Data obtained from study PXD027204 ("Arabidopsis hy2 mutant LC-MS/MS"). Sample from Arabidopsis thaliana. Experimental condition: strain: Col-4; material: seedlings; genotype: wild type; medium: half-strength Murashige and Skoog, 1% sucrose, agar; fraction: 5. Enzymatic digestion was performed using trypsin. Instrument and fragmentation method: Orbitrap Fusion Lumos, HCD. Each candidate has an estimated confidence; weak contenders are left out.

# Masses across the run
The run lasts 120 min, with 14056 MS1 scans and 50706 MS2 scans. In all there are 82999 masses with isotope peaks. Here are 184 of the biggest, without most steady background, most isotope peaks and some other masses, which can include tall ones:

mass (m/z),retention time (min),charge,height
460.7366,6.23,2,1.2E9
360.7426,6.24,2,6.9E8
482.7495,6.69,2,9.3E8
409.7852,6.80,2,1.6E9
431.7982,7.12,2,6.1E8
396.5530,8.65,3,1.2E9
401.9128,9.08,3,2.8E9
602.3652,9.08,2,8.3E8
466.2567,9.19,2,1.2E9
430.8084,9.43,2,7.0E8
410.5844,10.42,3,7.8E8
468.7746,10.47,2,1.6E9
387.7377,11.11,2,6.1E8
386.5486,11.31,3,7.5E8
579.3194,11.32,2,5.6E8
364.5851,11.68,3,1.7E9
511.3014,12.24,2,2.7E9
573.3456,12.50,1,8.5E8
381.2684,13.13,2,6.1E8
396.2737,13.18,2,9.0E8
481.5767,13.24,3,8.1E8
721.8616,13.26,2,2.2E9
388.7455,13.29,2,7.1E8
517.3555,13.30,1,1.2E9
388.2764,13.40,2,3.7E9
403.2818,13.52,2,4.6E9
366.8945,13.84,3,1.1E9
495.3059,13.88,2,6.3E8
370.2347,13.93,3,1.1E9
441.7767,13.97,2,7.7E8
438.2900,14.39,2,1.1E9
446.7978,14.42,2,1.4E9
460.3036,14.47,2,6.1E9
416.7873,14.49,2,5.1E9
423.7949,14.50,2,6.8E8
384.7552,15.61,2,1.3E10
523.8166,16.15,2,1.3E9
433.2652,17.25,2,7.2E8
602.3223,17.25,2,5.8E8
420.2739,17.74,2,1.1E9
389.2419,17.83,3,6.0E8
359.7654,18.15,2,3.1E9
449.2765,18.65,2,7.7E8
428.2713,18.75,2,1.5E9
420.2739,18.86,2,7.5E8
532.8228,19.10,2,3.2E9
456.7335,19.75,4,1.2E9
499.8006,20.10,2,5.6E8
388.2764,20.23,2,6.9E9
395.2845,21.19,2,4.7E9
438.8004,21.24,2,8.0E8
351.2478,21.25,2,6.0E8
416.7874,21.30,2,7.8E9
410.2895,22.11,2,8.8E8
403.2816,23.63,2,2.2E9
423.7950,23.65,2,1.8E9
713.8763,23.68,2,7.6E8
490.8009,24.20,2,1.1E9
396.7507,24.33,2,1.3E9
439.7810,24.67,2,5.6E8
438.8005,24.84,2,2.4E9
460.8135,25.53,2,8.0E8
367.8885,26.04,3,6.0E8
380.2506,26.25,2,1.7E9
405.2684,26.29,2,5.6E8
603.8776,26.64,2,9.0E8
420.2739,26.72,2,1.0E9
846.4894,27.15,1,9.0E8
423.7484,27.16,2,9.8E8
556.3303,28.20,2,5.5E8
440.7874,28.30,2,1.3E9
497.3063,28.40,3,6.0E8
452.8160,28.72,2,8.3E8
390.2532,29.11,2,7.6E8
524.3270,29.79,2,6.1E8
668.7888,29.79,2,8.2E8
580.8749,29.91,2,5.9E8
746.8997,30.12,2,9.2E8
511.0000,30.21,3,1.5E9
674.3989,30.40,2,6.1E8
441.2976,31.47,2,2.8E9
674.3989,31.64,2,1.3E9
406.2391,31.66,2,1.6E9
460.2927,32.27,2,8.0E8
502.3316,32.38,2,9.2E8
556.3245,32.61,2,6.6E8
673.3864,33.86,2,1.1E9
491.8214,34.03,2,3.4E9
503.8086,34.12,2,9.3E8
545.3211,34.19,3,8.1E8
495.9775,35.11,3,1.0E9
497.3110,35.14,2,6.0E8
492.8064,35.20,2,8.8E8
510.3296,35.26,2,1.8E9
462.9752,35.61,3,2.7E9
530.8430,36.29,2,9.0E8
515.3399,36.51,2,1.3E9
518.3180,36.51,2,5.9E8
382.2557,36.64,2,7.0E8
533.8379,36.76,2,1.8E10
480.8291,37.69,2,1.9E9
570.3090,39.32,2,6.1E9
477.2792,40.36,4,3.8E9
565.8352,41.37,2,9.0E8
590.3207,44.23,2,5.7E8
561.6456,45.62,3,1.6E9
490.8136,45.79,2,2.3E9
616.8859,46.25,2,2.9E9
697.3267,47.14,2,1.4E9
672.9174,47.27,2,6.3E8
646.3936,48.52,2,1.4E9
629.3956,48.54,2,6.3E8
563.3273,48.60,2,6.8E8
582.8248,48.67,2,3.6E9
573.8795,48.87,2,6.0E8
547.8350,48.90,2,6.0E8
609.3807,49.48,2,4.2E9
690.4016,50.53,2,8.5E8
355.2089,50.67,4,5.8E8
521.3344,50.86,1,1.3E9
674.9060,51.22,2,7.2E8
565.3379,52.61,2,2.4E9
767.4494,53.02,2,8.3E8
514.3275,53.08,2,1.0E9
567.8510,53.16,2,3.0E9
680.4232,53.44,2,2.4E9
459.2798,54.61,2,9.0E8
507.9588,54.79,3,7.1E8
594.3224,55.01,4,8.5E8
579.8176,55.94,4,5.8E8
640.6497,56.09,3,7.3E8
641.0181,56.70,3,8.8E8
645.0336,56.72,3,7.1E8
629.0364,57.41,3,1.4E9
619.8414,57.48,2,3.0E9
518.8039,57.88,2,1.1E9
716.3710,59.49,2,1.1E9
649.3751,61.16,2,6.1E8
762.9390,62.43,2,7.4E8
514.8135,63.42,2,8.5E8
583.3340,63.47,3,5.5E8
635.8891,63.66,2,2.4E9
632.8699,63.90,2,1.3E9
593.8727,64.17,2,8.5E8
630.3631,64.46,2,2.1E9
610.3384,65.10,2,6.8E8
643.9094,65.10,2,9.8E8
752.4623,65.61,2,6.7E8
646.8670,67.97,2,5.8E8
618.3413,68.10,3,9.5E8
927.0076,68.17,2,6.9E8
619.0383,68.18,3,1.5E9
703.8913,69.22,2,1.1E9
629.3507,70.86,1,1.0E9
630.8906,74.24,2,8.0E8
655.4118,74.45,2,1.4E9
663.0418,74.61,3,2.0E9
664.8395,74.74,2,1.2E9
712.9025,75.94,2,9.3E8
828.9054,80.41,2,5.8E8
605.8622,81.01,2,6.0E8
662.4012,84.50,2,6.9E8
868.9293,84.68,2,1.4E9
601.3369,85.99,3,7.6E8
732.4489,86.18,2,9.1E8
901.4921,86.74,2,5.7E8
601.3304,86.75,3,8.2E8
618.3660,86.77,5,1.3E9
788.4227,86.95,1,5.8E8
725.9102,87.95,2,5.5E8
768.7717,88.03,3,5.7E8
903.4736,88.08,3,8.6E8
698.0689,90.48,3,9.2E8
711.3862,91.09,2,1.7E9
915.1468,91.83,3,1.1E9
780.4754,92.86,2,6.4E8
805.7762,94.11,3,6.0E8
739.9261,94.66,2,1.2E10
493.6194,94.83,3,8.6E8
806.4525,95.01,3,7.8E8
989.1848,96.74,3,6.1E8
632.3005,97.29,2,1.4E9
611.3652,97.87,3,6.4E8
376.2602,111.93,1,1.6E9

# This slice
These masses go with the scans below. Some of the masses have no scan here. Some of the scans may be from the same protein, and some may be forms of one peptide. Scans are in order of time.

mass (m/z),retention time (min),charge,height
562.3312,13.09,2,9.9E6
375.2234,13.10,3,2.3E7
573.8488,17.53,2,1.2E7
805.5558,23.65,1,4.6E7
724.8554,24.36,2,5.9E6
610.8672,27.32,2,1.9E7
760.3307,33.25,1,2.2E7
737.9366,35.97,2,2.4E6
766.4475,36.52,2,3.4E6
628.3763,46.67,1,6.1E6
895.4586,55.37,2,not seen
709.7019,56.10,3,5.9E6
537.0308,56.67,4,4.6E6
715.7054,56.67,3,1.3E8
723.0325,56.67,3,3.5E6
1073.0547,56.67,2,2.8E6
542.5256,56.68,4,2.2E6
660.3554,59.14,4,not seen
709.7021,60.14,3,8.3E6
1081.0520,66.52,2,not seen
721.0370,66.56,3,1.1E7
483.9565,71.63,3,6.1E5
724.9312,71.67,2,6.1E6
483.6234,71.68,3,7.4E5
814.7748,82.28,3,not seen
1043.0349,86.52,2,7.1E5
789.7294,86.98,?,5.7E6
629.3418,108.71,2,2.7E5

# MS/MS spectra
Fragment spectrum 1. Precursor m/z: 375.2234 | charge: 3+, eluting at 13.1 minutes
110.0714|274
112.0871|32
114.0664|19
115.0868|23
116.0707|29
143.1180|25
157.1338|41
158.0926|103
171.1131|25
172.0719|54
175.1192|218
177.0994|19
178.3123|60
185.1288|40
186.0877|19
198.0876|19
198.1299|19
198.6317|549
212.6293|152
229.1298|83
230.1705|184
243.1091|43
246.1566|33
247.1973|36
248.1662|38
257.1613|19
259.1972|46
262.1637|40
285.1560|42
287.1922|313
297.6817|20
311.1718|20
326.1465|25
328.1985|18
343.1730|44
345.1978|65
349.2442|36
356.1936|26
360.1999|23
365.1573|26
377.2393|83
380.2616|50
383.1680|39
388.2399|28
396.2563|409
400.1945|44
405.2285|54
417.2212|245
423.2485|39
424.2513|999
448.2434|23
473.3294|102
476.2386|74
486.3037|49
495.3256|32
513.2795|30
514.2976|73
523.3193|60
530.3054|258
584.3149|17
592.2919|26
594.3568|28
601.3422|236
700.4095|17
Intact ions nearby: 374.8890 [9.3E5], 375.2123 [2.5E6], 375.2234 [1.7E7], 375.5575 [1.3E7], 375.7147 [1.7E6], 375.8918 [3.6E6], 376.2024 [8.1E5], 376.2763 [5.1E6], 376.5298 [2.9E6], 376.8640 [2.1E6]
Putative IDs:
1. [TMT6plex]-GHVALGNAR (99%)
What each peak is: imm H = 110.0714, imm R-NH3 = 112.0871, internal-VA-CO = 143.1180, internal-AL-CO = 157.1338, y1-NH3 = 158.0926, internal-VA = 171.1131, internal-GN = 172.0719, y1 = 175.1192, internal-AL = 185.1288, internal-NA = 186.0877, b2++ = 212.6293, y2-NH3 = 229.1298, intact tag = 230.1705, internal-GNA = 243.1091, y2 = 246.1566, a1 = 259.1972, b3++ = 262.1637, internal-LGN = 285.1560, b1 = 287.1922, b4++ = 297.6817, y3-NH3 = 343.1730, internal-ALGN = 356.1936, y3 = 360.1999, a2 = 396.2563, y4-NH3 = 400.1945, y4 = 417.2212, b2 = 424.2513, a3 = 495.3256, y5-NH3 = 513.2795, b3 = 523.3193, y5 = 530.3054, y6-NH3 = 584.3149, b4 = 594.3568, y6 = 601.3422, y7 = 700.4095

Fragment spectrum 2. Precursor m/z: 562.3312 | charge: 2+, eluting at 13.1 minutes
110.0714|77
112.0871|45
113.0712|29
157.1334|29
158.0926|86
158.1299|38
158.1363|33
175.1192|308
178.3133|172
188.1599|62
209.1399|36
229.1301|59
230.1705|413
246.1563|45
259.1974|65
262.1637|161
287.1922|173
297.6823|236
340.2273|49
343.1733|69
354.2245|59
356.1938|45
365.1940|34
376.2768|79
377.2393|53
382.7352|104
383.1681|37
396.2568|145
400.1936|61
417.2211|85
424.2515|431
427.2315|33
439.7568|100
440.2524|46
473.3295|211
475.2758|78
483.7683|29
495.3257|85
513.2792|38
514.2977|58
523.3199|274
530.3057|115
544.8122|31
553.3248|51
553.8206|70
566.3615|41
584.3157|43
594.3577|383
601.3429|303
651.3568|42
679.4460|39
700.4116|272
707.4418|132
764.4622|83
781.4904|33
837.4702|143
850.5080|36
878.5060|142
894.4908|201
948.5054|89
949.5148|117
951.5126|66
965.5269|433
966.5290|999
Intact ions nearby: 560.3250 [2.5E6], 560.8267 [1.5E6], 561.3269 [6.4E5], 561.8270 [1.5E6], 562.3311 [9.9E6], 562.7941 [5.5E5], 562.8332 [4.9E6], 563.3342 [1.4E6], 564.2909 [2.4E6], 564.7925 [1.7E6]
Same neutral mass as scan 1, in a different charge state and at about the same time. The peaks in common include that scan's b4, b4++, y1, y2, y4, y5, y6 and y7.
Putative IDs:
1. [TMT6plex]-GHVALGNAR (99%)
What each peak is: imm H = 110.0714, imm R-NH3 = 112.0871, y1-NH3 = 158.0926, y1 = 175.1192, y2-NH3 = 229.1301, intact tag = 230.1705, y2 = 246.1563, a1 = 259.1974, b1 = 287.1922, b4++ = 297.6823, y3-NH3 = 343.1733, b5++ = 354.2245, internal-ALGN = 356.1938, b6++ = 382.7352, a2 = 396.2568, y4-NH3 = 400.1936, y4 = 417.2211, b2 = 424.2515, b7++ = 439.7568, b8++ = 475.2758, a3 = 495.3257, y5-NH3 = 513.2792, b3 = 523.3199, y5 = 530.3057, p-H2O++ = 553.3248, p-NH3++ = 553.8206, a4 = 566.3615, y6-NH3 = 584.3157, b4 = 594.3577, y6 = 601.3429, a5 = 679.4460, y7 = 700.4116, b5 = 707.4418, b6 = 764.4622, y8 = 837.4702, a7 = 850.5080, b7 = 878.5060

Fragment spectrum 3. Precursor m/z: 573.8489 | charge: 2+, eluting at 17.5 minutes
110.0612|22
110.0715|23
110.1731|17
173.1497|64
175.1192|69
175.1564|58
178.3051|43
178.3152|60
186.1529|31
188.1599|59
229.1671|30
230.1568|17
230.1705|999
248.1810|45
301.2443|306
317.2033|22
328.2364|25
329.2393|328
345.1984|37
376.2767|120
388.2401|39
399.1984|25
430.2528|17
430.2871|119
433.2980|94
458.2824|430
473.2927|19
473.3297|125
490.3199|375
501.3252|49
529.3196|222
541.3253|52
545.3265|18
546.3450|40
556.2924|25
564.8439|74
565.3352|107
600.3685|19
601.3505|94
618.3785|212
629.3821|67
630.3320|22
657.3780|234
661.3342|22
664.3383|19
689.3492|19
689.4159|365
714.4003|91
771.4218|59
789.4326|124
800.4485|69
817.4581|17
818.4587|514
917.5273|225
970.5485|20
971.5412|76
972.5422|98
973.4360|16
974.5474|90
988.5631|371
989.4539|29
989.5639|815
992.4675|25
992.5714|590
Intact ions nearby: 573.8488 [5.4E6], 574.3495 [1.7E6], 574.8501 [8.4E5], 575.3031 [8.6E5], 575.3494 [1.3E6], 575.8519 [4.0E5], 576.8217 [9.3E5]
Putative IDs:
1. [TMT6plex]-VEAQGGK[TMT6plex] (99%)
What each peak is: intact tag = 230.1705, a1 = 301.2443, b1 = 329.2393, y1 = 376.2767, a2 = 430.2871, y2 = 433.2980, b2 = 458.2824, y3-NH3 = 473.2927, y3 = 490.3199, a3 = 501.3252, b3 = 529.3196, p-H2O++ = 564.8439, p-NH3++ = 565.3352, y4-H2O = 600.3685, y4-NH3 = 601.3505, y4 = 618.3785, a4 = 629.3821, b4 = 657.3780, y5 = 689.4159, b5 = 714.4003, b6 = 771.4218, y6-H2O = 800.4485, y6 = 818.4587

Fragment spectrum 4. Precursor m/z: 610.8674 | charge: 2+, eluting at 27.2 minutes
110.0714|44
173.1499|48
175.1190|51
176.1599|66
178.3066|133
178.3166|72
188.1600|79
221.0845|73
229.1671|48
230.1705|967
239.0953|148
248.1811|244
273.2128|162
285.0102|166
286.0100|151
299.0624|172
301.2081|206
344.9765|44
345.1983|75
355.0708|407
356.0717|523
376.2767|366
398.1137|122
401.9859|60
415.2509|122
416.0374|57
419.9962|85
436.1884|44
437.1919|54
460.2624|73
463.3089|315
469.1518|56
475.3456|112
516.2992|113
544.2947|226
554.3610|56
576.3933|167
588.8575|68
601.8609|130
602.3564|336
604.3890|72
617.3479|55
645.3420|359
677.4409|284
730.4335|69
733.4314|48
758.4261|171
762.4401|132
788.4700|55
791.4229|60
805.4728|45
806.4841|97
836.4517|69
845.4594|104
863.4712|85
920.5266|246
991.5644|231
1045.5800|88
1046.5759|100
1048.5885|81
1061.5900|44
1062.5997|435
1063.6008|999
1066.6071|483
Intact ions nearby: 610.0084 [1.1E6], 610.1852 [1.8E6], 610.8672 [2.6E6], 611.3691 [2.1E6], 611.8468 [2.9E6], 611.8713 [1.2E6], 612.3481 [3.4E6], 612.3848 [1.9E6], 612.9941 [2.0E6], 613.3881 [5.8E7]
Putative IDs:
1. [TMT6plex]-ANETISK[TMT6plex] (99%)
What each peak is: intact tag = 230.1705, a1 = 273.2128, b1 = 301.2081, y1 = 376.2767, b2 = 415.2509, y2 = 463.3089, a3 = 516.2992, b3 = 544.2947, y3 = 576.3933, p-H2O++ = 601.8609, p-NH3++ = 602.3564, a4 = 617.3479, b4 = 645.3420, y4 = 677.4409, a5 = 730.4335, b5 = 758.4261, y5-H2O = 788.4700, y5 = 806.4841, b6 = 845.4594, y6 = 920.5266

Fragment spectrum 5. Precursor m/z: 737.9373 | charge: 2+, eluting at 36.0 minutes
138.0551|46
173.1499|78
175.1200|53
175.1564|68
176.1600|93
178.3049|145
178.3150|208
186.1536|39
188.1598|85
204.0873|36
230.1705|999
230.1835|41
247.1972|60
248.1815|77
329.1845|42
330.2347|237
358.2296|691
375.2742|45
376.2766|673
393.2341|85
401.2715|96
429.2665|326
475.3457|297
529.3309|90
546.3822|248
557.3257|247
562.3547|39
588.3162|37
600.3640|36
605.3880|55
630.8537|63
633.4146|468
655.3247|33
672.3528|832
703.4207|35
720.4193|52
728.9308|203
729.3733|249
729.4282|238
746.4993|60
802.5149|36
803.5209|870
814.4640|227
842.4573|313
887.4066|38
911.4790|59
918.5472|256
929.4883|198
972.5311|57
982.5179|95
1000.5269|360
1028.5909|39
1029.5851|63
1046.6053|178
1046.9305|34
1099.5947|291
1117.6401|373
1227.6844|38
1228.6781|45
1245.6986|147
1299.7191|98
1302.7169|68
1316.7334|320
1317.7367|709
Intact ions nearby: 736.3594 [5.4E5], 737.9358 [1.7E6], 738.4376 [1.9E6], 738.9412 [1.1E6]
Putative IDs:
1. [TMT6plex]-QAQDGISAVK[TMT6plex] (99%)
What each peak is: intact tag = 230.1705, internal-GISA = 329.1845, a1 = 330.2347, b1 = 358.2296, y1 = 376.2766, a2 = 401.2715, b2 = 429.2665, y2 = 475.3457, a3 = 529.3309, y3 = 546.3822, b3 = 557.3257, y4 = 633.4146, b4-NH3 = 655.3247, b4 = 672.3528, p-H2O++ = 728.9308, b5 = 729.3733, p-NH3++ = 729.4282, y5 = 746.4993, y6 = 803.5209, a6 = 814.4640, b6 = 842.4573, b7-H2O = 911.4790, y7 = 918.5472, b7 = 929.4883, a8 = 972.5311, b8-H2O = 982.5179, b8 = 1000.5269, y8-H2O = 1028.5909, y8-NH3 = 1029.5851, y8 = 1046.6053, b9 = 1099.5947, y9 = 1117.6401

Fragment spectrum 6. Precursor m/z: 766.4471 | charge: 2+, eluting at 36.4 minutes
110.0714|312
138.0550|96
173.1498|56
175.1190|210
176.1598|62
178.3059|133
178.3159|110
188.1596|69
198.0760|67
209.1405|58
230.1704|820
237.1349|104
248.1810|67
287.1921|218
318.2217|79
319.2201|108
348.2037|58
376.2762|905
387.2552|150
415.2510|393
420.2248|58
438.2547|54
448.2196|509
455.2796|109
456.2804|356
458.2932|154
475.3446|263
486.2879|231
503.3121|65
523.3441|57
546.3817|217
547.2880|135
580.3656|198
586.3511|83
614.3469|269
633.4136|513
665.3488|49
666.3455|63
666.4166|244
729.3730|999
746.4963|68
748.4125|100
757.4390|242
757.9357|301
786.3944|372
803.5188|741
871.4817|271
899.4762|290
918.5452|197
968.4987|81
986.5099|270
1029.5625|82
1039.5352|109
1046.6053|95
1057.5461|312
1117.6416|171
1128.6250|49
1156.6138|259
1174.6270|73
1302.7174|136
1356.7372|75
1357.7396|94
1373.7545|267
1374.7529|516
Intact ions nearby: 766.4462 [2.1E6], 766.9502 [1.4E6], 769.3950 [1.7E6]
Relative to scan 5, the neutral mass is about 57.02 Da heavier. Recurring here: scan 5's y2, y3, y4, y5, y6, y7, y8 and y9. Shifted by that mass: that scan's b1 to 415.2510 (b2 here), b2 to 486.2879 (b3 here), b3 to 614.3469 (b4 here), b4 to 729.3730 (b5 here), b5 to 786.3944 (b6 here).
Putative IDs:
1. [TMT6plex]-GQAQDGISAVK[TMT6plex] (99%)
What each peak is: intact tag = 230.1704, b1 = 287.1921, y1 = 376.2762, a2 = 387.2552, b2 = 415.2510, a3 = 458.2932, y2 = 475.3446, b3 = 486.2879, y3 = 546.3817, a4 = 586.3511, b4 = 614.3469, y4 = 633.4136, b5 = 729.3730, y5 = 746.4963, p-H2O++ = 757.4390, p-NH3++ = 757.9357, b6 = 786.3944, y6 = 803.5188, a7 = 871.4817, b7 = 899.4762, y7 = 918.5452, b8-H2O = 968.4987, b8 = 986.5099, b9-H2O = 1039.5352, y8 = 1046.6053, b9 = 1057.5461, y9 = 1117.6416, a10 = 1128.6250, b10 = 1156.6138

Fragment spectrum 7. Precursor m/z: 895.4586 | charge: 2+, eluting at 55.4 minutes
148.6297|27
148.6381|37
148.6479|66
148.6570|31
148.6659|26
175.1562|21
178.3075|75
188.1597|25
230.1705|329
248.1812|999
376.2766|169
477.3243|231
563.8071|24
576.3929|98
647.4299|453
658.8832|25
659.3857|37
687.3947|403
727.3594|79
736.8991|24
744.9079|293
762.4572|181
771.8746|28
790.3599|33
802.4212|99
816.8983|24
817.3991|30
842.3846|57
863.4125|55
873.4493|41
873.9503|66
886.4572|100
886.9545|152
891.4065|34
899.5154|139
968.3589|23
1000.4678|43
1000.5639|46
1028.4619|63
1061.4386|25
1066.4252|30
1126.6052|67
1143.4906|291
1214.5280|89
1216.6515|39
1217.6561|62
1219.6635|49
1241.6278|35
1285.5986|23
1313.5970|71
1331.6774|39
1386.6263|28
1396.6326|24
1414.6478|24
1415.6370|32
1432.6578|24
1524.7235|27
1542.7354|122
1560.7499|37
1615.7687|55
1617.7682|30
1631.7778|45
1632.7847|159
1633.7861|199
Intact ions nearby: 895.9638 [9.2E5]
Putative IDs:
1. [TMT6plex]-WDDGSTHDAVTK[TMT6plex] (99%)
What each peak is: intact tag = 230.1705, y1 = 376.2766, y2 = 477.3243, y9-H2O++ = 563.8071, y3 = 576.3929, y4 = 647.4299, y5 = 762.4572, b5 = 790.3599, a6 = 863.4125, p-H2O++ = 886.4572, p-NH3++ = 886.9545, b6 = 891.4065, y6 = 899.5154, a7 = 1000.4678, y7 = 1000.5639, b7 = 1028.4619, y9-H2O = 1126.6052, b8 = 1143.4906, b9 = 1214.5280, y10-H2O = 1241.6278, a10 = 1285.5986, b10 = 1313.5970, b11-H2O = 1396.6326, b11 = 1414.6478

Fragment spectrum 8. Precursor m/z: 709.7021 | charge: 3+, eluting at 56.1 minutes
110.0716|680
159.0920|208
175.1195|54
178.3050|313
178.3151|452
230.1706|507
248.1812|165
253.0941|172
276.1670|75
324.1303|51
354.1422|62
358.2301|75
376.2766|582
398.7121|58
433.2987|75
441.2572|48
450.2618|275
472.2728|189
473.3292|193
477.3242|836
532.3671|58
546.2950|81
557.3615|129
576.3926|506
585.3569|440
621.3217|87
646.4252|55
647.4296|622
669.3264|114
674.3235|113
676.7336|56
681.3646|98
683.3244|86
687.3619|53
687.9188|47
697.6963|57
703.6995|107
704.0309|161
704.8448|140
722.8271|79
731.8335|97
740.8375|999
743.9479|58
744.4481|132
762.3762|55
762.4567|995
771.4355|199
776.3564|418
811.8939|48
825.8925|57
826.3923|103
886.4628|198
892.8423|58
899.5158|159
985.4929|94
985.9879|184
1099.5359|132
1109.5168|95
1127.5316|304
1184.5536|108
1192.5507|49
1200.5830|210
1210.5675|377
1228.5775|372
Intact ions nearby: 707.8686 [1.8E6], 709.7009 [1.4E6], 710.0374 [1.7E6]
Against scan 7, this peptide measures about 337.18 Da heavier. Shared peaks include scan 7's y1, y2, y3, y4, y5 and y6. Moved by the same mass: scan 7's b5 to 1127.5316 (b9 here), b6 to 1228.5775 (b10 here).
Putative IDs:
1. [TMT6plex]-GANLWDD[Dehydrated]GSTHDAVTK[TMT6plex] (50%)
2. [TMT6plex]-GANLWDDGS[Dehydrated]THDAVTK[TMT6plex] (30%)
3. [TMT6plex]-GANLWDDGST[Dehydrated]HDAVTK[TMT6plex] (5%)
Too few site-determining ions to place the modification firmly.
What each peak is (first sequence): imm H = 110.0716, imm W = 159.0920, intact tag = 230.1706, internal-HD = 253.0941, internal-HDA = 324.1303, internal-THD = 354.1422, b2 = 358.2301, y1 = 376.2766, y6-H2O++ = 441.2572, y6++ = 450.2618, b3 = 472.2728, y2 = 477.3242, a4 = 557.3615, y3 = 576.3926, b4 = 585.3569, y10++ = 621.3217, y4 = 647.4296, b11-H2O++ = 674.3235, b11++ = 683.3244, p-H2O+++ = 703.6995, p-NH3+++ = 704.0309, b12-H2O++ = 731.8335, b12++ = 740.8375, y5-H2O = 744.4481, y5 = 762.4567, b5 = 771.4355, b13++ = 776.3564, b14++ = 825.8925, b14++ M+1 = 826.3923, b6 = 886.4628, y6 = 899.5158, a9 = 1099.5359, b9-H2O = 1109.5168, b9 = 1127.5316, a10 = 1200.5830, b10-H2O = 1210.5675, b10 = 1228.5775

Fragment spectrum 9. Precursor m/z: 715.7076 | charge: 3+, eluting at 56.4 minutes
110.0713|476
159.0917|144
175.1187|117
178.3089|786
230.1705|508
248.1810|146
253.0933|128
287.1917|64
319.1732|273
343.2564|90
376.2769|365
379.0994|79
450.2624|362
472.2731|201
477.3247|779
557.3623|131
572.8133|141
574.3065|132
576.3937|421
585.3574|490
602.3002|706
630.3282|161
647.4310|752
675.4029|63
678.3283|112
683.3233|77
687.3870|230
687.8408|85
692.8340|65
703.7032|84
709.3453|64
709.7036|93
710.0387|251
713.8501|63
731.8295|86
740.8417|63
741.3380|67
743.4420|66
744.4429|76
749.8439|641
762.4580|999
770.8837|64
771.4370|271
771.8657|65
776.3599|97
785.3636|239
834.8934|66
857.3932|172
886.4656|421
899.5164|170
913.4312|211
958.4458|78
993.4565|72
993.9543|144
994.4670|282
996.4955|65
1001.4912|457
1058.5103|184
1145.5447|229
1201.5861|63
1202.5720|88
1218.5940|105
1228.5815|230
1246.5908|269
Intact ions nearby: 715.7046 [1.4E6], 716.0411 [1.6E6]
Relative to scan 7, the neutral mass is about 355.20 Da heavier. Shared peaks include that scan's y1, y2, y3, y4, y5 and y6. Moved by the same mass: scan 7's b5 to 1145.5447 (b9 here), b6 to 1246.5908 (b10 here).
Putative IDs:
1. [TMT6plex]-GANLWDDGSTHDAVTK[TMT6plex] (99%)
What each peak is: imm H = 110.0713, imm W = 159.0917, intact tag = 230.1705, internal-HD = 253.0933, b1 = 287.1917, y1 = 376.2769, y6++ = 450.2624, b3 = 472.2731, y2 = 477.3247, a4 = 557.3623, y9++ = 572.8133, y3 = 576.3937, b4 = 585.3574, y10++ = 630.3282, y4 = 647.4310, b11-H2O++ = 683.3233, y11++ = 687.8408, p-H2O+++ = 709.7036, b12-H2O++ = 740.8417, b12-H2O++ M+1 = 741.3380, a5 = 743.4420, y5-H2O = 744.4429, b12++ = 749.8439, y5 = 762.4580, b5 = 771.4370, b13-H2O++ = 776.3599, b13++ = 785.3636, b14++ = 834.8934, b6 = 886.4656, y6 = 899.5164, b7 = 1001.4912, b8 = 1058.5103, b9 = 1145.5447, a10 = 1218.5940, b10-H2O = 1228.5815, b10 = 1246.5908

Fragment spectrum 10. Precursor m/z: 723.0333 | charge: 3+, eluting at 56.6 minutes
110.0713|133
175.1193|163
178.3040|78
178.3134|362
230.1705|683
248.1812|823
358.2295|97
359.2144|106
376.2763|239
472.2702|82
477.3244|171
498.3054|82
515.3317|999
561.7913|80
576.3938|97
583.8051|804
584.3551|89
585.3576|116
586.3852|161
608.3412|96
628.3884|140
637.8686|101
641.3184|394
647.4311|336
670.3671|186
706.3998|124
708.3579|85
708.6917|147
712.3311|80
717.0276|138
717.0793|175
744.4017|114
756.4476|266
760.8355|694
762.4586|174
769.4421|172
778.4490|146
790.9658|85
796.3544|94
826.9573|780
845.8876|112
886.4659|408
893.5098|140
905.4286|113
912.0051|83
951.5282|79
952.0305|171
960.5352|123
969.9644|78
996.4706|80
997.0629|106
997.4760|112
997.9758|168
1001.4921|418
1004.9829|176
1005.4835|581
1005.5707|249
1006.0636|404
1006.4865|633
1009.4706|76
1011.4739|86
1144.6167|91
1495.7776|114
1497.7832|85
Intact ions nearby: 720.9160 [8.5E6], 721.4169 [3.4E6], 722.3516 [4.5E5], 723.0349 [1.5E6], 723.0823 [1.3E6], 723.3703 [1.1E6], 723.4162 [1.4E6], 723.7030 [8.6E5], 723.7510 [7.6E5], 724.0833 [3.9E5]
Relative to scan 9, the neutral mass is about 21.98 Da heavier. The peaks in common include scan 9's b3, b4, b6, y1, y2, y3, y4 and y5. Moved by the same mass, divided by the ion's charge: scan 9's b12++ to 760.8355, b13++ to 796.3544, b14++ to 845.8876, y10++ to 641.3184.
Putative IDs:
1. [TMT6plex]-GANLWDDGSTHDAVTK[TMT6plex], carrying a sodium ion in place of a proton (+21.982 Da) at an undetermined site (90%)
What each peak is: imm H = 110.0713, intact tag = 230.1705, b2 = 358.2295, y1 = 376.2763, b3 = 472.2702, y2 = 477.3244, y3 = 576.3938, b4 = 585.3576, y10++ = 641.3184, y4 = 647.4311, p-H2O+++ = 717.0276, b12++ = 760.8355, y5 = 762.4586, b13++ = 796.3544, b14++ = 845.8876, b6 = 886.4659, y14++ = 905.4286, y9 = 1144.6167

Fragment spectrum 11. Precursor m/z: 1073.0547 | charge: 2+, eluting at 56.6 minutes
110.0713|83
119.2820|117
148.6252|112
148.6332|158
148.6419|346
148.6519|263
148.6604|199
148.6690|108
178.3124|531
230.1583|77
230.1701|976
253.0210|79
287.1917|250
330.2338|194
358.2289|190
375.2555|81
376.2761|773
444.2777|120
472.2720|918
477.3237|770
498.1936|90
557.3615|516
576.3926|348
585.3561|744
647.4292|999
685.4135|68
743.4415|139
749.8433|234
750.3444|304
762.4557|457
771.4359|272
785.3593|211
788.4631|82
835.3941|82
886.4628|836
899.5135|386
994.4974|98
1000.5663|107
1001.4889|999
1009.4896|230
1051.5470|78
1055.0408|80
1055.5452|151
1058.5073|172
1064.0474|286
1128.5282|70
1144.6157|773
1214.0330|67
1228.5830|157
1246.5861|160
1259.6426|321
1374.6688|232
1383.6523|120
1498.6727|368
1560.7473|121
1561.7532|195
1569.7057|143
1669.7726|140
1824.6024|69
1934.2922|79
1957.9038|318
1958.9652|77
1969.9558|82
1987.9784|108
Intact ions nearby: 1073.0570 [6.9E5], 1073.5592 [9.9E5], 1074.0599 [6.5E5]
Same neutral mass as scan 9, in a different charge state and at about the same time. The peaks in common include that scan's b12++, b13++, y1, y2, y3, y4, y5 and y6.
Putative IDs:
1. [TMT6plex]-GANLWDDGSTHDAVTK[TMT6plex] (99%)
What each peak is: imm H = 110.0713, intact tag = 230.1701, b1 = 287.1917, a2 = 330.2338, b2 = 358.2289, y1 = 376.2761, a3 = 444.2777, b3 = 472.2720, y2 = 477.3237, a4 = 557.3615, y3 = 576.3926, b4 = 585.3561, y4 = 647.4292, a5 = 743.4415, b12++ = 749.8433, b12++ M+1 = 750.3444, y5 = 762.4557, b5 = 771.4359, b13++ = 785.3593, b6 = 886.4628, y6 = 899.5135, y7 = 1000.5663, b7 = 1001.4889, b8 = 1058.5073, p-H2O++ = 1064.0474, y9 = 1144.6157, b10-H2O = 1228.5830, b10 = 1246.5861, y10 = 1259.6426, y11 = 1374.6688, b11 = 1383.6523, b12 = 1498.6727, y12 = 1560.7473, y12 M+1 = 1561.7532, b13 = 1569.7057

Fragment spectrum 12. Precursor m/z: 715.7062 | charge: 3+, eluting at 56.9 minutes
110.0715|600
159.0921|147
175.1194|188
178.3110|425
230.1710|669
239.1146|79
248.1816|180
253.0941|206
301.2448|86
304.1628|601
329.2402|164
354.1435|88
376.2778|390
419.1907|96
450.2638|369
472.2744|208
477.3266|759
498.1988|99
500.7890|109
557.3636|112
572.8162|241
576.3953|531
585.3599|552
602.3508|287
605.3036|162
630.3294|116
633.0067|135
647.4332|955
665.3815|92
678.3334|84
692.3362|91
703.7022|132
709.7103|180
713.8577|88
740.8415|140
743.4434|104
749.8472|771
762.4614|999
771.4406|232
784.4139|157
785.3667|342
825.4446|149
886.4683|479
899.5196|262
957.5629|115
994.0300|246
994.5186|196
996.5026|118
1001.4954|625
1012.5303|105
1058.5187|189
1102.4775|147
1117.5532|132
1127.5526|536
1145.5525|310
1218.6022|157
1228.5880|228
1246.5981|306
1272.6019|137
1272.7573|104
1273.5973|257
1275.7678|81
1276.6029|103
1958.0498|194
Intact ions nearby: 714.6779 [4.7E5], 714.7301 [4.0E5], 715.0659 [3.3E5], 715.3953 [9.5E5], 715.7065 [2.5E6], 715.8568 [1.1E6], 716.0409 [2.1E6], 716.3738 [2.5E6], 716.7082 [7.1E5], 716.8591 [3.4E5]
Same neutral mass as scan 11, at another charge and at about the same time. Recurring here: that scan's b12++, b13++, y1, y2, y3, y4, y5 and y6.
Putative IDs:
1. [TMT6plex]-GANLWDDGSTHDAVTK[TMT6plex] (99%)
What each peak is: imm H = 110.0715, imm W = 159.0921, intact tag = 230.1710, internal-TH = 239.1146, internal-HD = 253.0941, internal-THD = 354.1435, y1 = 376.2778, y6++ = 450.2638, b3 = 472.2744, y2 = 477.3266, y7++ = 500.7890, a4 = 557.3636, y9++ = 572.8162, y3 = 576.3953, b4 = 585.3599, y10++ = 630.3294, y4 = 647.4332, b11++ = 692.3362, p-H2O+++ = 709.7103, b12-H2O++ = 740.8415, a5 = 743.4434, b12++ = 749.8472, y5 = 762.4614, b5 = 771.4406, b13++ = 785.3667, b6 = 886.4683, y6 = 899.5196, b7 = 1001.4954, b8 = 1058.5187, a9 = 1117.5532, b9 = 1145.5525, a10 = 1218.6022, b10-H2O = 1228.5880, b10 = 1246.5981

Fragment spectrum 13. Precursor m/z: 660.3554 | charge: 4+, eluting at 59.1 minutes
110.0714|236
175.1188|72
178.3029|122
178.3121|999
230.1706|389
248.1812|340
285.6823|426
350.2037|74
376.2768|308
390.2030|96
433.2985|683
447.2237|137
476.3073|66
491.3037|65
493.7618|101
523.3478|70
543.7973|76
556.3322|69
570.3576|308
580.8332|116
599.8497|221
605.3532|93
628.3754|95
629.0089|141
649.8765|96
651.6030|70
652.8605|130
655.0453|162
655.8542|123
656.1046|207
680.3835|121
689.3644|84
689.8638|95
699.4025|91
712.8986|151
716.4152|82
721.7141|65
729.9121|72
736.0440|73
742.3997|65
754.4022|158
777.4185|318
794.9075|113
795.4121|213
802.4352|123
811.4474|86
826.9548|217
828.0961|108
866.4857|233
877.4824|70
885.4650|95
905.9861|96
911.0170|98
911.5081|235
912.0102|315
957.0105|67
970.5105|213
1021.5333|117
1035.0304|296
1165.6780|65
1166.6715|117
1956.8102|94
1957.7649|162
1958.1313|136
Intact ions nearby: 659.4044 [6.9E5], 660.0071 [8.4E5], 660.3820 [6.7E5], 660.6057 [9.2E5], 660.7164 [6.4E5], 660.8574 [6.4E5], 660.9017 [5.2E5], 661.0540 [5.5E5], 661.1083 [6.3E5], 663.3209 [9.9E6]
Putative IDs:
1. [TMT6plex]-FVYDK[TMT6plex]SPEEVTGEEHGK[TMT6plex] (99%)
What each peak is: imm H = 110.0714, intact tag = 230.1706, y3++ = 285.6823, y4++ = 350.2037, y1 = 376.2768, y2 = 433.2985, b2 = 476.3073, y7++ = 493.7618, b5++ = 556.3322, y3 = 570.3576, b6++ = 599.8497, y13+++ = 629.0089, p-H2O++++ = 655.8542, p-NH3++++ = 656.1046, y4 = 699.4025, b8++ = 712.8986, b15+++ = 736.0440, b4 = 754.4022, b9++ = 777.4185, b10++ = 826.9548, b11++ = 877.4824, y6 = 885.4650, b12++ = 905.9861, b13++ = 970.5105, b14++ = 1035.0304

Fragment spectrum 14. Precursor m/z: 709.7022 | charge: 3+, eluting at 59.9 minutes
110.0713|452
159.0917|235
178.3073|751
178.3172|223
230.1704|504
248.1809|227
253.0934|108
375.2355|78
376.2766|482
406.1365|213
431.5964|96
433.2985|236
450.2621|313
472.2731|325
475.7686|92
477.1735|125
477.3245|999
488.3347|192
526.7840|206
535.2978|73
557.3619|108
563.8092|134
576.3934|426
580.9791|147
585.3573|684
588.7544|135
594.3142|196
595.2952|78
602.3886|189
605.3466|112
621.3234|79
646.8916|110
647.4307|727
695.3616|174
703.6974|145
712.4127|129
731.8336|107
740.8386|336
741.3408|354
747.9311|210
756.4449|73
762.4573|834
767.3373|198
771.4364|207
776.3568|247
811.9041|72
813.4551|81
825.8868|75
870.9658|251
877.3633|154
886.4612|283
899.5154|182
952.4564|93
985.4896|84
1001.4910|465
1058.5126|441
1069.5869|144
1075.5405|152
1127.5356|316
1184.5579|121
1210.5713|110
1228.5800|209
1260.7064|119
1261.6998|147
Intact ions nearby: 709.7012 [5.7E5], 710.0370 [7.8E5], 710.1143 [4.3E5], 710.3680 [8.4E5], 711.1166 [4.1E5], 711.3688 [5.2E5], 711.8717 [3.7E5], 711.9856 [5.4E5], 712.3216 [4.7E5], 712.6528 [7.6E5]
Relative to scan 11, the neutral mass is about 18.01 Da lighter. The peaks in common include that scan's b7, b8, y1, y2, y3, y4, y5 and y6. Moved by the same mass, divided by the ion's charge: that scan's b10 to 1228.5800, b12++ to 740.8386, b13++ to 776.3568.
Putative IDs:
1. [TMT6plex]-GANLWDDGS[Dehydrated]THDAVTK[TMT6plex] (65%)
2. [TMT6plex]-GANLWDDGST[Dehydrated]HDAVTK[TMT6plex] (25%)
Too few site-determining ions to place the modification firmly.
What each peak is (first sequence): imm H = 110.0713, imm W = 159.0917, intact tag = 230.1704, internal-HD = 253.0934, y1 = 376.2766, y6++ = 450.2621, b3 = 472.2731, y2 = 477.3245, y8-NH3++ = 526.7840, y8++ = 535.2978, a4 = 557.3619, y9++ = 563.8092, y3 = 576.3934, b4 = 585.3573, y10++ = 621.3234, y4 = 647.4307, p-H2O+++ = 703.6974, b12-H2O++ = 731.8336, b12++ = 740.8386, b12++ M+1 = 741.3408, y5 = 762.4573, b5 = 771.4364, b13++ = 776.3568, b14++ = 825.8868, b6 = 886.4612, y6 = 899.5154, b7 = 1001.4910, b8 = 1058.5126, y8 = 1069.5869, b9 = 1127.5356, b10-H2O = 1210.5713, b10 = 1228.5800

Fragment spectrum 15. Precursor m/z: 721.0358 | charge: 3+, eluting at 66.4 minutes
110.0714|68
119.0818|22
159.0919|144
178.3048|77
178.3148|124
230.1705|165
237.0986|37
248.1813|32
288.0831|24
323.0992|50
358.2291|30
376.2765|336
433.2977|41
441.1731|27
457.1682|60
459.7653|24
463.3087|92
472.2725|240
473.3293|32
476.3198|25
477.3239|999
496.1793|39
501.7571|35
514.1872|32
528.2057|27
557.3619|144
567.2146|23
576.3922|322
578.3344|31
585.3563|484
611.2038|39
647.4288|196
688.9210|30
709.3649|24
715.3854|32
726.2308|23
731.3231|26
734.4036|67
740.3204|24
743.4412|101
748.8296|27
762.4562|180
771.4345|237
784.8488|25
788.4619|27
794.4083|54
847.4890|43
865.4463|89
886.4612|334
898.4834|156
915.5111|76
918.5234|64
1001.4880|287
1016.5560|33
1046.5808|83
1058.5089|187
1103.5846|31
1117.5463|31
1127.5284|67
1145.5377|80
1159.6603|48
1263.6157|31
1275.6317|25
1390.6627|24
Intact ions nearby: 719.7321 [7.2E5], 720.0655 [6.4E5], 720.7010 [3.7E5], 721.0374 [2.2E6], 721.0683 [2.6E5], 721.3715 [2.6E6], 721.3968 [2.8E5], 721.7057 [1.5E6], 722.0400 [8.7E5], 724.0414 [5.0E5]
Against scan 9, the neutral mass is about 15.98 Da heavier. Recurring here: that scan's b7, b8, b9, y1, y2, y3, y4 and y5. Shifted by that mass: that scan's y6 to 915.5111.
Putative IDs:
1. [TMT6plex]-GANLWDDGSTH[Oxidation]DAVTK[TMT6plex] (90%)
What each peak is: imm H = 110.0714, imm W = 159.0919, intact tag = 230.1705, internal-DDG = 288.0831, b2 = 358.2291, y1 = 376.2765, internal-TH[Oxidation]DA = 441.1731, internal-STH[Oxidation]D = 457.1682, b3 = 472.2725, y2 = 477.3239, a4 = 557.3619, y3 = 576.3922, b4 = 585.3563, y4 = 647.4288, a5 = 743.4412, b12-H2O++ = 748.8296, y5 = 762.4562, b5 = 771.4345, b13-NH3++ = 784.8488, b6 = 886.4612, y6-NH3 = 898.4834, y6 = 915.5111, b7 = 1001.4880, y7 = 1016.5560, b8 = 1058.5089, y8 = 1103.5846, a9 = 1117.5463, b9-H2O = 1127.5284, b9 = 1145.5377, y10 = 1275.6317, y11 = 1390.6627

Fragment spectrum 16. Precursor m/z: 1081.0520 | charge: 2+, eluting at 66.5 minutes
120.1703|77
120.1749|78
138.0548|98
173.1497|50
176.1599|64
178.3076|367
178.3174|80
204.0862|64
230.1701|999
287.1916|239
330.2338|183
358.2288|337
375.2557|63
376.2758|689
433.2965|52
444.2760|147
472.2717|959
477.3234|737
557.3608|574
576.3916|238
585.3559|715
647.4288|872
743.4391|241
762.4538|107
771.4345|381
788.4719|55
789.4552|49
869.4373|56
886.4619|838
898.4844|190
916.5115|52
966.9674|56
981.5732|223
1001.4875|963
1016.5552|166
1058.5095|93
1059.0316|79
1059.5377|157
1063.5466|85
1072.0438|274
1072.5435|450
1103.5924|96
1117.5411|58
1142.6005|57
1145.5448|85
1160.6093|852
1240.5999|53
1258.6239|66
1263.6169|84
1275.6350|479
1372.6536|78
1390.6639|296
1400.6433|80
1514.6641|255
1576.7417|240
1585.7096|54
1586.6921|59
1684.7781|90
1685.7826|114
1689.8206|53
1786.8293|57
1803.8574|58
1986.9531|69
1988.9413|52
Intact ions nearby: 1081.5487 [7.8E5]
The same neutral mass as scan 15, at another charge and at about the same time. The peaks in common include that scan's y2, y3, y4, y5, y7, y8, y10 and y11.
Putative IDs:
1. [TMT6plex]-GANLWDDGSTH[Oxidation]DAVTK[TMT6plex] (75%)
What each peak is: intact tag = 230.1701, b1 = 287.1916, a2 = 330.2338, b2 = 358.2288, y1 = 376.2758, a3 = 444.2760, b3 = 472.2717, y2 = 477.3234, a4 = 557.3608, y3 = 576.3916, b4 = 585.3559, y4 = 647.4288, a5 = 743.4391, y5 = 762.4538, b5 = 771.4345, b6-NH3 = 869.4373, b6 = 886.4619, y6-NH3 = 898.4844, b7 = 1001.4875, y7 = 1016.5552, b8 = 1058.5095, p-H2O++ = 1072.0438, p-NH3++ = 1072.5435, y8 = 1103.5924, a9 = 1117.5411, y9-H2O = 1142.6005, b9 = 1145.5448, y9 = 1160.6093, y10 = 1275.6350, y11-H2O = 1372.6536, y11 = 1390.6639, b12 = 1514.6641, y12 = 1576.7417, b13 = 1585.7096, b14 = 1684.7781, b14 M+1 = 1685.7826, y13 = 1689.8206, y14-NH3 = 1786.8293, y14 = 1803.8574

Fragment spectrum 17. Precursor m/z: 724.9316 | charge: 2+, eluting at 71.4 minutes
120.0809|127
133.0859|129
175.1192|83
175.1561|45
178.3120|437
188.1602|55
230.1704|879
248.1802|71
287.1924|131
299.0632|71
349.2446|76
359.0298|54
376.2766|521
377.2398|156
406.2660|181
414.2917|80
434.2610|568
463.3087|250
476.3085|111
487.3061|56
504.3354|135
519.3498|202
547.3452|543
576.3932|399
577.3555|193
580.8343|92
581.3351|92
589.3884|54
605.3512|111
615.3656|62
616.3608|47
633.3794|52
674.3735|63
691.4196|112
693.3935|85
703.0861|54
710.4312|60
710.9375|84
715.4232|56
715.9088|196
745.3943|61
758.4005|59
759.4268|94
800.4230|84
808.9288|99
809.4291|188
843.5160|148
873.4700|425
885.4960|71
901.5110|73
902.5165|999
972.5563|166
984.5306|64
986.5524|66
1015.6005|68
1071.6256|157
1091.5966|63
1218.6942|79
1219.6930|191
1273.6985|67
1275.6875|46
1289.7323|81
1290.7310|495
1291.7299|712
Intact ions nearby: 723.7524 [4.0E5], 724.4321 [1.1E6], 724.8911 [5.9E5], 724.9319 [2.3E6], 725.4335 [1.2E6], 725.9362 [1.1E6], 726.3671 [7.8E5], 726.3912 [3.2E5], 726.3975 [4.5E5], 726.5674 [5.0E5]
Putative IDs:
1. [TMT6plex]-GFLPNDISK[TMT6plex] (99%)
What each peak is: imm F = 120.0809, intact tag = 230.1704, b1 = 287.1924, y1 = 376.2766, a2 = 406.2660, b2 = 434.2610, y2 = 463.3087, a3 = 519.3498, b3 = 547.3452, y3 = 576.3932, y4 = 691.4196, b6 = 873.4700, y6-NH3 = 885.4960, y6 = 902.5165, b7 = 986.5524, y7 = 1015.6005

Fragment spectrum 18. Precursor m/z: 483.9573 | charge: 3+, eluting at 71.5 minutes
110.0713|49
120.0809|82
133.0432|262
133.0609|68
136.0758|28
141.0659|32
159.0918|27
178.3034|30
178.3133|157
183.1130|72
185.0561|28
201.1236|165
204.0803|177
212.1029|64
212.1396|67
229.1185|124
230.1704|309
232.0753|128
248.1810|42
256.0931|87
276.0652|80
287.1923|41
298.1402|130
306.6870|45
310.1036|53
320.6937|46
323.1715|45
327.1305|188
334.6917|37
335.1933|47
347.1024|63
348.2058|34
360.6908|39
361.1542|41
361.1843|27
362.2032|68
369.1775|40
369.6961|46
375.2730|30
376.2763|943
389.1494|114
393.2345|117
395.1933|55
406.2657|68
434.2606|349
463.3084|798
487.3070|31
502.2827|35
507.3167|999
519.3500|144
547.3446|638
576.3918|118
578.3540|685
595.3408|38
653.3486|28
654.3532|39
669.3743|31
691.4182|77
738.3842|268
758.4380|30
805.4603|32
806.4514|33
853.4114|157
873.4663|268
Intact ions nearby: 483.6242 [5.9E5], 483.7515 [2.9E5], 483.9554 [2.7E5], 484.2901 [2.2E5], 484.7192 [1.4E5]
Putative IDs:
1. [TMT6plex]-GFLPNDISK[TMT6plex] isolated at M+1 (99%)
What each peak is: imm F = 120.0809, intact tag = 230.1704, b1 = 287.1923, internal-PND = 327.1305, y1 = 376.2763, a2 = 406.2657, b2 = 434.2606, y2 = 463.3084, a3 = 519.3500, b3 = 547.3446, y3 = 576.3918, y4 = 691.4182, b5 = 758.4380, y5 = 805.4603, b6 = 873.4663

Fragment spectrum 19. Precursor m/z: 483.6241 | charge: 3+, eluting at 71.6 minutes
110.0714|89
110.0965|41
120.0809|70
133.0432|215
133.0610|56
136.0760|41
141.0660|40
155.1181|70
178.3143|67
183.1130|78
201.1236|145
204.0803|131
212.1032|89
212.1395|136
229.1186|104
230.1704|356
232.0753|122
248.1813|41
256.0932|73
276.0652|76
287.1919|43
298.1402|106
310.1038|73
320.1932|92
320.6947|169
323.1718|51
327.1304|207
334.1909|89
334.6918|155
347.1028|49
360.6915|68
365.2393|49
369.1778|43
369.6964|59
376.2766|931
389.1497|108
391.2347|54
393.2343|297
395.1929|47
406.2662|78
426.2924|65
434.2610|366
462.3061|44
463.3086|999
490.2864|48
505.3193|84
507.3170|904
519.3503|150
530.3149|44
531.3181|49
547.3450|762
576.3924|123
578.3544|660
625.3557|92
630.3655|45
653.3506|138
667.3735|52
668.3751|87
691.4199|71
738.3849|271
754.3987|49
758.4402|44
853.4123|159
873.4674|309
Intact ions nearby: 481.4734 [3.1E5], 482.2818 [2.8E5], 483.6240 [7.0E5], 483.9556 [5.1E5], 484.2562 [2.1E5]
Same neutral mass as scan 17, in a different charge state and at about the same time. The peaks in common include scan 17's b1, b2, b3, b6, y1, y2, y3 and y4.
Putative IDs:
1. [TMT6plex]-GFLPNDISK[TMT6plex] (99%)
What each peak is: imm F = 120.0809, intact tag = 230.1704, b1 = 287.1919, internal-PND = 327.1304, y1 = 376.2766, a2 = 406.2662, b2 = 434.2610, y2 = 463.3086, a3 = 519.3503, b3 = 547.3450, y3 = 576.3924, y4 = 691.4199, b5 = 758.4402, b6 = 873.4674

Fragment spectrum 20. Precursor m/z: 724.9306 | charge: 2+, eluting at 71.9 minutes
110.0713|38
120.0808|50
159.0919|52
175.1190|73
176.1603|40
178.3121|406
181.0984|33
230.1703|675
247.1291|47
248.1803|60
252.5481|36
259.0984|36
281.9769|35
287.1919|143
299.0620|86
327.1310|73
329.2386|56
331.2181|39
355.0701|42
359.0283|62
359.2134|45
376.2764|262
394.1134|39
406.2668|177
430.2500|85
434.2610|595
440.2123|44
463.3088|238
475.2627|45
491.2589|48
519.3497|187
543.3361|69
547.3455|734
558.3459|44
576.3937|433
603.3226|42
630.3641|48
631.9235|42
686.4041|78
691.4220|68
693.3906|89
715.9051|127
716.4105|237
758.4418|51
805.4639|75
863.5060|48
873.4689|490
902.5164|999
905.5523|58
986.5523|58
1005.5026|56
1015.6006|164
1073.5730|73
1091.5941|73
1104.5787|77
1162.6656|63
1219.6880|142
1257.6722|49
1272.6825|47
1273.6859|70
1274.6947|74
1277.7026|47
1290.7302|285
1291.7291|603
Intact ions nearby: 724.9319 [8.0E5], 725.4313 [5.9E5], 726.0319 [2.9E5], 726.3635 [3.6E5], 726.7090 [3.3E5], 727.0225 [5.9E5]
Same precursor as scan 17. Recurring here: scan 17's b6, b7, y1, y2, y3, y4, y6 and y7.
Putative IDs:
1. [TMT6plex]-GFLPNDISK[TMT6plex] (99%)
What each peak is: imm F = 120.0808, intact tag = 230.1703, b1 = 287.1919, internal-PND = 327.1310, y1 = 376.2764, a2 = 406.2668, b2 = 434.2610, internal-LPND = 440.2123, y2 = 463.3088, a3 = 519.3497, b3 = 547.3455, y3 = 576.3937, y4 = 691.4220, p-NH3++ = 716.4105, b5 = 758.4418, y5 = 805.4639, b6 = 873.4689, y6 = 902.5164, b7 = 986.5523, y7 = 1015.6006, y8 = 1162.6656

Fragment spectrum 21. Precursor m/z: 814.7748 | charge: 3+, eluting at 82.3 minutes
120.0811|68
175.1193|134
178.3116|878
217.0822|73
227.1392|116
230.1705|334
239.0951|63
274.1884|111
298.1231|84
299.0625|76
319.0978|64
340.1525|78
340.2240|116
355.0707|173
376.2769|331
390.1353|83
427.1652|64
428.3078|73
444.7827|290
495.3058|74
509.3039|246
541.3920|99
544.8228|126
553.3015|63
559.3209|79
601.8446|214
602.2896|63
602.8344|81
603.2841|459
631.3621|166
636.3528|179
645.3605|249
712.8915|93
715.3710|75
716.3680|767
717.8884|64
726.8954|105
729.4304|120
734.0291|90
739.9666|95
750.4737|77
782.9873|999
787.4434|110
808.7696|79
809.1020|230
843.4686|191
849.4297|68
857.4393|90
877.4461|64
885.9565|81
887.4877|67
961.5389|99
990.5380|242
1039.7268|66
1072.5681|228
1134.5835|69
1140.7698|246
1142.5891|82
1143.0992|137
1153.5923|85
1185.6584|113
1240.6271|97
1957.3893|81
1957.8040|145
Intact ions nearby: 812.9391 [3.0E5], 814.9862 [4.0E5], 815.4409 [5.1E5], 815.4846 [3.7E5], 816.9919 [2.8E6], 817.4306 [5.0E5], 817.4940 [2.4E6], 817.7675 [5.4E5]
Putative IDs:
1. [TMT6plex]-K[TMT6plex]VSDEANSYFNGLGVEVR (99%)
What each peak is: imm F = 120.0811, y1 = 175.1193, intact tag = 230.1705, y2 = 274.1884, b4++ = 444.7827, b5++ = 509.3039, b6++ = 544.8228, y5 = 559.3209, b7++ = 601.8446, b8-H2O++ = 636.3528, b8++ = 645.3605, b9-H2O++ = 717.8884, b9++ = 726.8954, y7 = 729.4304, p-H2O+++ = 808.7696, p-NH3+++ = 809.1020, y8 = 843.4686, b11++ = 857.4393, b12-NH3++ = 877.4461, b12++ = 885.9565, y9 = 990.5380, y10 = 1153.5923, b7-NH3 = 1185.6584, y11 = 1240.6271

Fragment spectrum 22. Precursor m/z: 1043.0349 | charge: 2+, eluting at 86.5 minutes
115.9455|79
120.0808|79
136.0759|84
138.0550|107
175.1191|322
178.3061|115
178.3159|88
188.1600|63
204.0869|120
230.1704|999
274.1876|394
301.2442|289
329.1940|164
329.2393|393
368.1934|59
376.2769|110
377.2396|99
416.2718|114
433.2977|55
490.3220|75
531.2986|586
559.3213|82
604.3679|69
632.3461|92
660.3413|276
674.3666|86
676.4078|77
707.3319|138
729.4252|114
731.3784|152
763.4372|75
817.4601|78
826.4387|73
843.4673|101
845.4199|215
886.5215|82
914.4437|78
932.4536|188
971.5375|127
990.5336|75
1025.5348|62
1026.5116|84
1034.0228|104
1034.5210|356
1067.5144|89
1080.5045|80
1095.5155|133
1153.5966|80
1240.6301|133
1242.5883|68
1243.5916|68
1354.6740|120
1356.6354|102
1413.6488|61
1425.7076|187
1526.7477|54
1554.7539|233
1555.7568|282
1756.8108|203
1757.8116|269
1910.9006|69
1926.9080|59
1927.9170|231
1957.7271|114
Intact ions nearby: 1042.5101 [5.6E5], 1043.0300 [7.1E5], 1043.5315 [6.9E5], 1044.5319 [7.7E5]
Relative to scan 21, this peptide measures about 357.25 Da lighter. Shared peaks include scan 21's y1, y2, y5, y7, y8, y9, y10 and y11.
Putative IDs:
1. [TMT6plex]-VSDEANSYFNGLGVEVR (90%)
What each peak is: imm F = 120.0808, imm Y = 136.0759, y1 = 175.1191, intact tag = 230.1704, y2 = 274.1876, a1 = 301.2442, b1 = 329.2393, b2 = 416.2718, b3 = 531.2986, y5 = 559.3213, a4 = 632.3461, b4 = 660.3413, y7 = 729.4252, b5 = 731.3784, y8-NH3 = 826.4387, y8 = 843.4673, b6 = 845.4199, b7-H2O = 914.4437, b7 = 932.4536, y9 = 990.5336, p-H2O++ = 1034.0228, p-NH3++ = 1034.5210, a8 = 1067.5144, b8 = 1095.5155, y10 = 1153.5966, y11 = 1240.6301, b9 = 1242.5883, b9 M+1 = 1243.5916, y12 = 1354.6740, b10 = 1356.6354, b11 = 1413.6488, y13 = 1425.7076, b12 = 1526.7477, y14 = 1554.7539, y14 M+1 = 1555.7568, y16 = 1756.8108, y16 M+1 = 1757.8116

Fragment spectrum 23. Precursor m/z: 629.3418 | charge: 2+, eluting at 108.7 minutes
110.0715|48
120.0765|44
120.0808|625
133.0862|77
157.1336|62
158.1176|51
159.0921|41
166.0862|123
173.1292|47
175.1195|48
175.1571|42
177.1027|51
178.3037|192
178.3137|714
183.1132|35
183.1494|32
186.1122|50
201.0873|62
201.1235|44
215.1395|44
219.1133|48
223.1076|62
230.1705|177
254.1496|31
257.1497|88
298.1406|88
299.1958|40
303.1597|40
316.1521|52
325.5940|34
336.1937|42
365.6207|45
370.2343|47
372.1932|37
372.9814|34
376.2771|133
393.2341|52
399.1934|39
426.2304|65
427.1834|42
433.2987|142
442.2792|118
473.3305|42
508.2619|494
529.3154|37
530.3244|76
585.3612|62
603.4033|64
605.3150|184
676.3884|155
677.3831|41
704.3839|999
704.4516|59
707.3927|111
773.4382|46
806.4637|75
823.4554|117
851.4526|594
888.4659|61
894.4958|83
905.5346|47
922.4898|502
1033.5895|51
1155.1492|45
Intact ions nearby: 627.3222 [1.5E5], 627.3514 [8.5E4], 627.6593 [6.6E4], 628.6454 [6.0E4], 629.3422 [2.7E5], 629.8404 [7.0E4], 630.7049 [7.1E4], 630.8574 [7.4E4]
Putative IDs:
1. [TMT6plex]-YDPVFALGF (99%)
What each peak is: imm F = 120.0808, y1 = 166.0862, internal-FA = 219.1133, y2 = 223.1076, intact tag = 230.1705, y3 = 336.1937, b1 = 393.2341, b2 = 508.2619, b3 = 605.3150, a4 = 676.3884, b4 = 704.3839, a5 = 823.4554, b5 = 851.4526, a6 = 894.4958, b6 = 922.4898

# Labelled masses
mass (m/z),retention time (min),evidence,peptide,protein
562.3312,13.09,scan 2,[TMT6plex]-GHVALGNAR,APP1
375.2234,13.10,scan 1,[TMT6plex]-GHVALGNAR,APP1
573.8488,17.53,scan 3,[TMT6plex]-VEAQGGK[TMT6plex],PBP1
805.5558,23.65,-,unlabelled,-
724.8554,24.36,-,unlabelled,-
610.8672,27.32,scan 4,[TMT6plex]-ANETISK[TMT6plex],THF1
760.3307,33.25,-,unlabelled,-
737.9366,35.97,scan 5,[TMT6plex]-QAQDGISAVK[TMT6plex],PBP1 (or a close relative)
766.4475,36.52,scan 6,[TMT6plex]-GQAQDGISAVK[TMT6plex],PBP1 (or a close relative)
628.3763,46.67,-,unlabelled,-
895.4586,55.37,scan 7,[TMT6plex]-WDDGSTHDAVTK[TMT6plex],PBP1
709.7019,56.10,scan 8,[TMT6plex]-GANLWDD[Dehydrated]GSTHDAVTK[TMT6plex] (site uncertain),PBP1
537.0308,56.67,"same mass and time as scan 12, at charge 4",[TMT6plex]-GANLWDDGSTHDAVTK[TMT6plex],PBP1
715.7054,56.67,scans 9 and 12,[TMT6plex]-GANLWDDGSTHDAVTK[TMT6plex],PBP1
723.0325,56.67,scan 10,[TMT6plex]-GANLWDDGSTHDAVTK[TMT6plex] with a sodium ion in place of a proton (+21.982 Da); the site is not settled,PBP1
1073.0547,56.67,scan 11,[TMT6plex]-GANLWDDGSTHDAVTK[TMT6plex],PBP1
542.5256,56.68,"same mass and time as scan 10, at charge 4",[TMT6plex]-GANLWDDGSTHDAVTK[TMT6plex] with a sodium ion in place of a proton (+21.982 Da) (unlocalised),PBP1
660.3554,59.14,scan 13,[TMT6plex]-FVYDK[TMT6plex]SPEEVTGEEHGK[TMT6plex],PBP1 (or a close relative)
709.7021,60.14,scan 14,[TMT6plex]-GANLWDDGS[Dehydrated]THDAVTK[TMT6plex] (site uncertain),PBP1
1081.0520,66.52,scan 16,[TMT6plex]-GANLWDDGSTH[Oxidation]DAVTK[TMT6plex] (uncertain),"PBP1, if the peptide is right"
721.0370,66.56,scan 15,[TMT6plex]-GANLWDDGSTH[Oxidation]DAVTK[TMT6plex],PBP1
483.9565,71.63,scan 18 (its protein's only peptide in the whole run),[TMT6plex]-GFLPNDISK[TMT6plex] isolated at M+1,RLP4 (rests on one peptide)
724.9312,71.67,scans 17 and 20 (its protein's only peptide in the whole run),[TMT6plex]-GFLPNDISK[TMT6plex],RLP4 (rests on one peptide)
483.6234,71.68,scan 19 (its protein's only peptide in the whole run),[TMT6plex]-GFLPNDISK[TMT6plex],RLP4 (rests on one peptide)
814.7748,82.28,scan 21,[TMT6plex]-K[TMT6plex]VSDEANSYFNGLGVEVR,APP1
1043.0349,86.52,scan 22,[TMT6plex]-VSDEANSYFNGLGVEVR,APP1
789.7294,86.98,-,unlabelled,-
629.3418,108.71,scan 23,[TMT6plex]-YDPVFALGF,THF1

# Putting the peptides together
- Scans 1, 2, 21 and 22: 3 peptides of Aminopeptidase P1 (APP1, F4JQH3). These scans cover residues 231-248 and 475-483 of its 645 residues.
- Scans 3, 5, 6, 7, 8, 9, 10, 11, 12, 13, 14 and 15: 6 peptides of PYK10-binding protein 1 (PBP1, O04314). These scans cover residues 5-27 and 180-207 of its 298 residues. 3 of the peptides could also come from a close relative. Scan 16 may belong here too.
- Scans 4 and 23: 2 peptides of Protein THYLAKOID FORMATION 1, chloroplastic (THF1, Q9SKT0). These scans cover residues 108-116 and 277-283 of its 300 residues.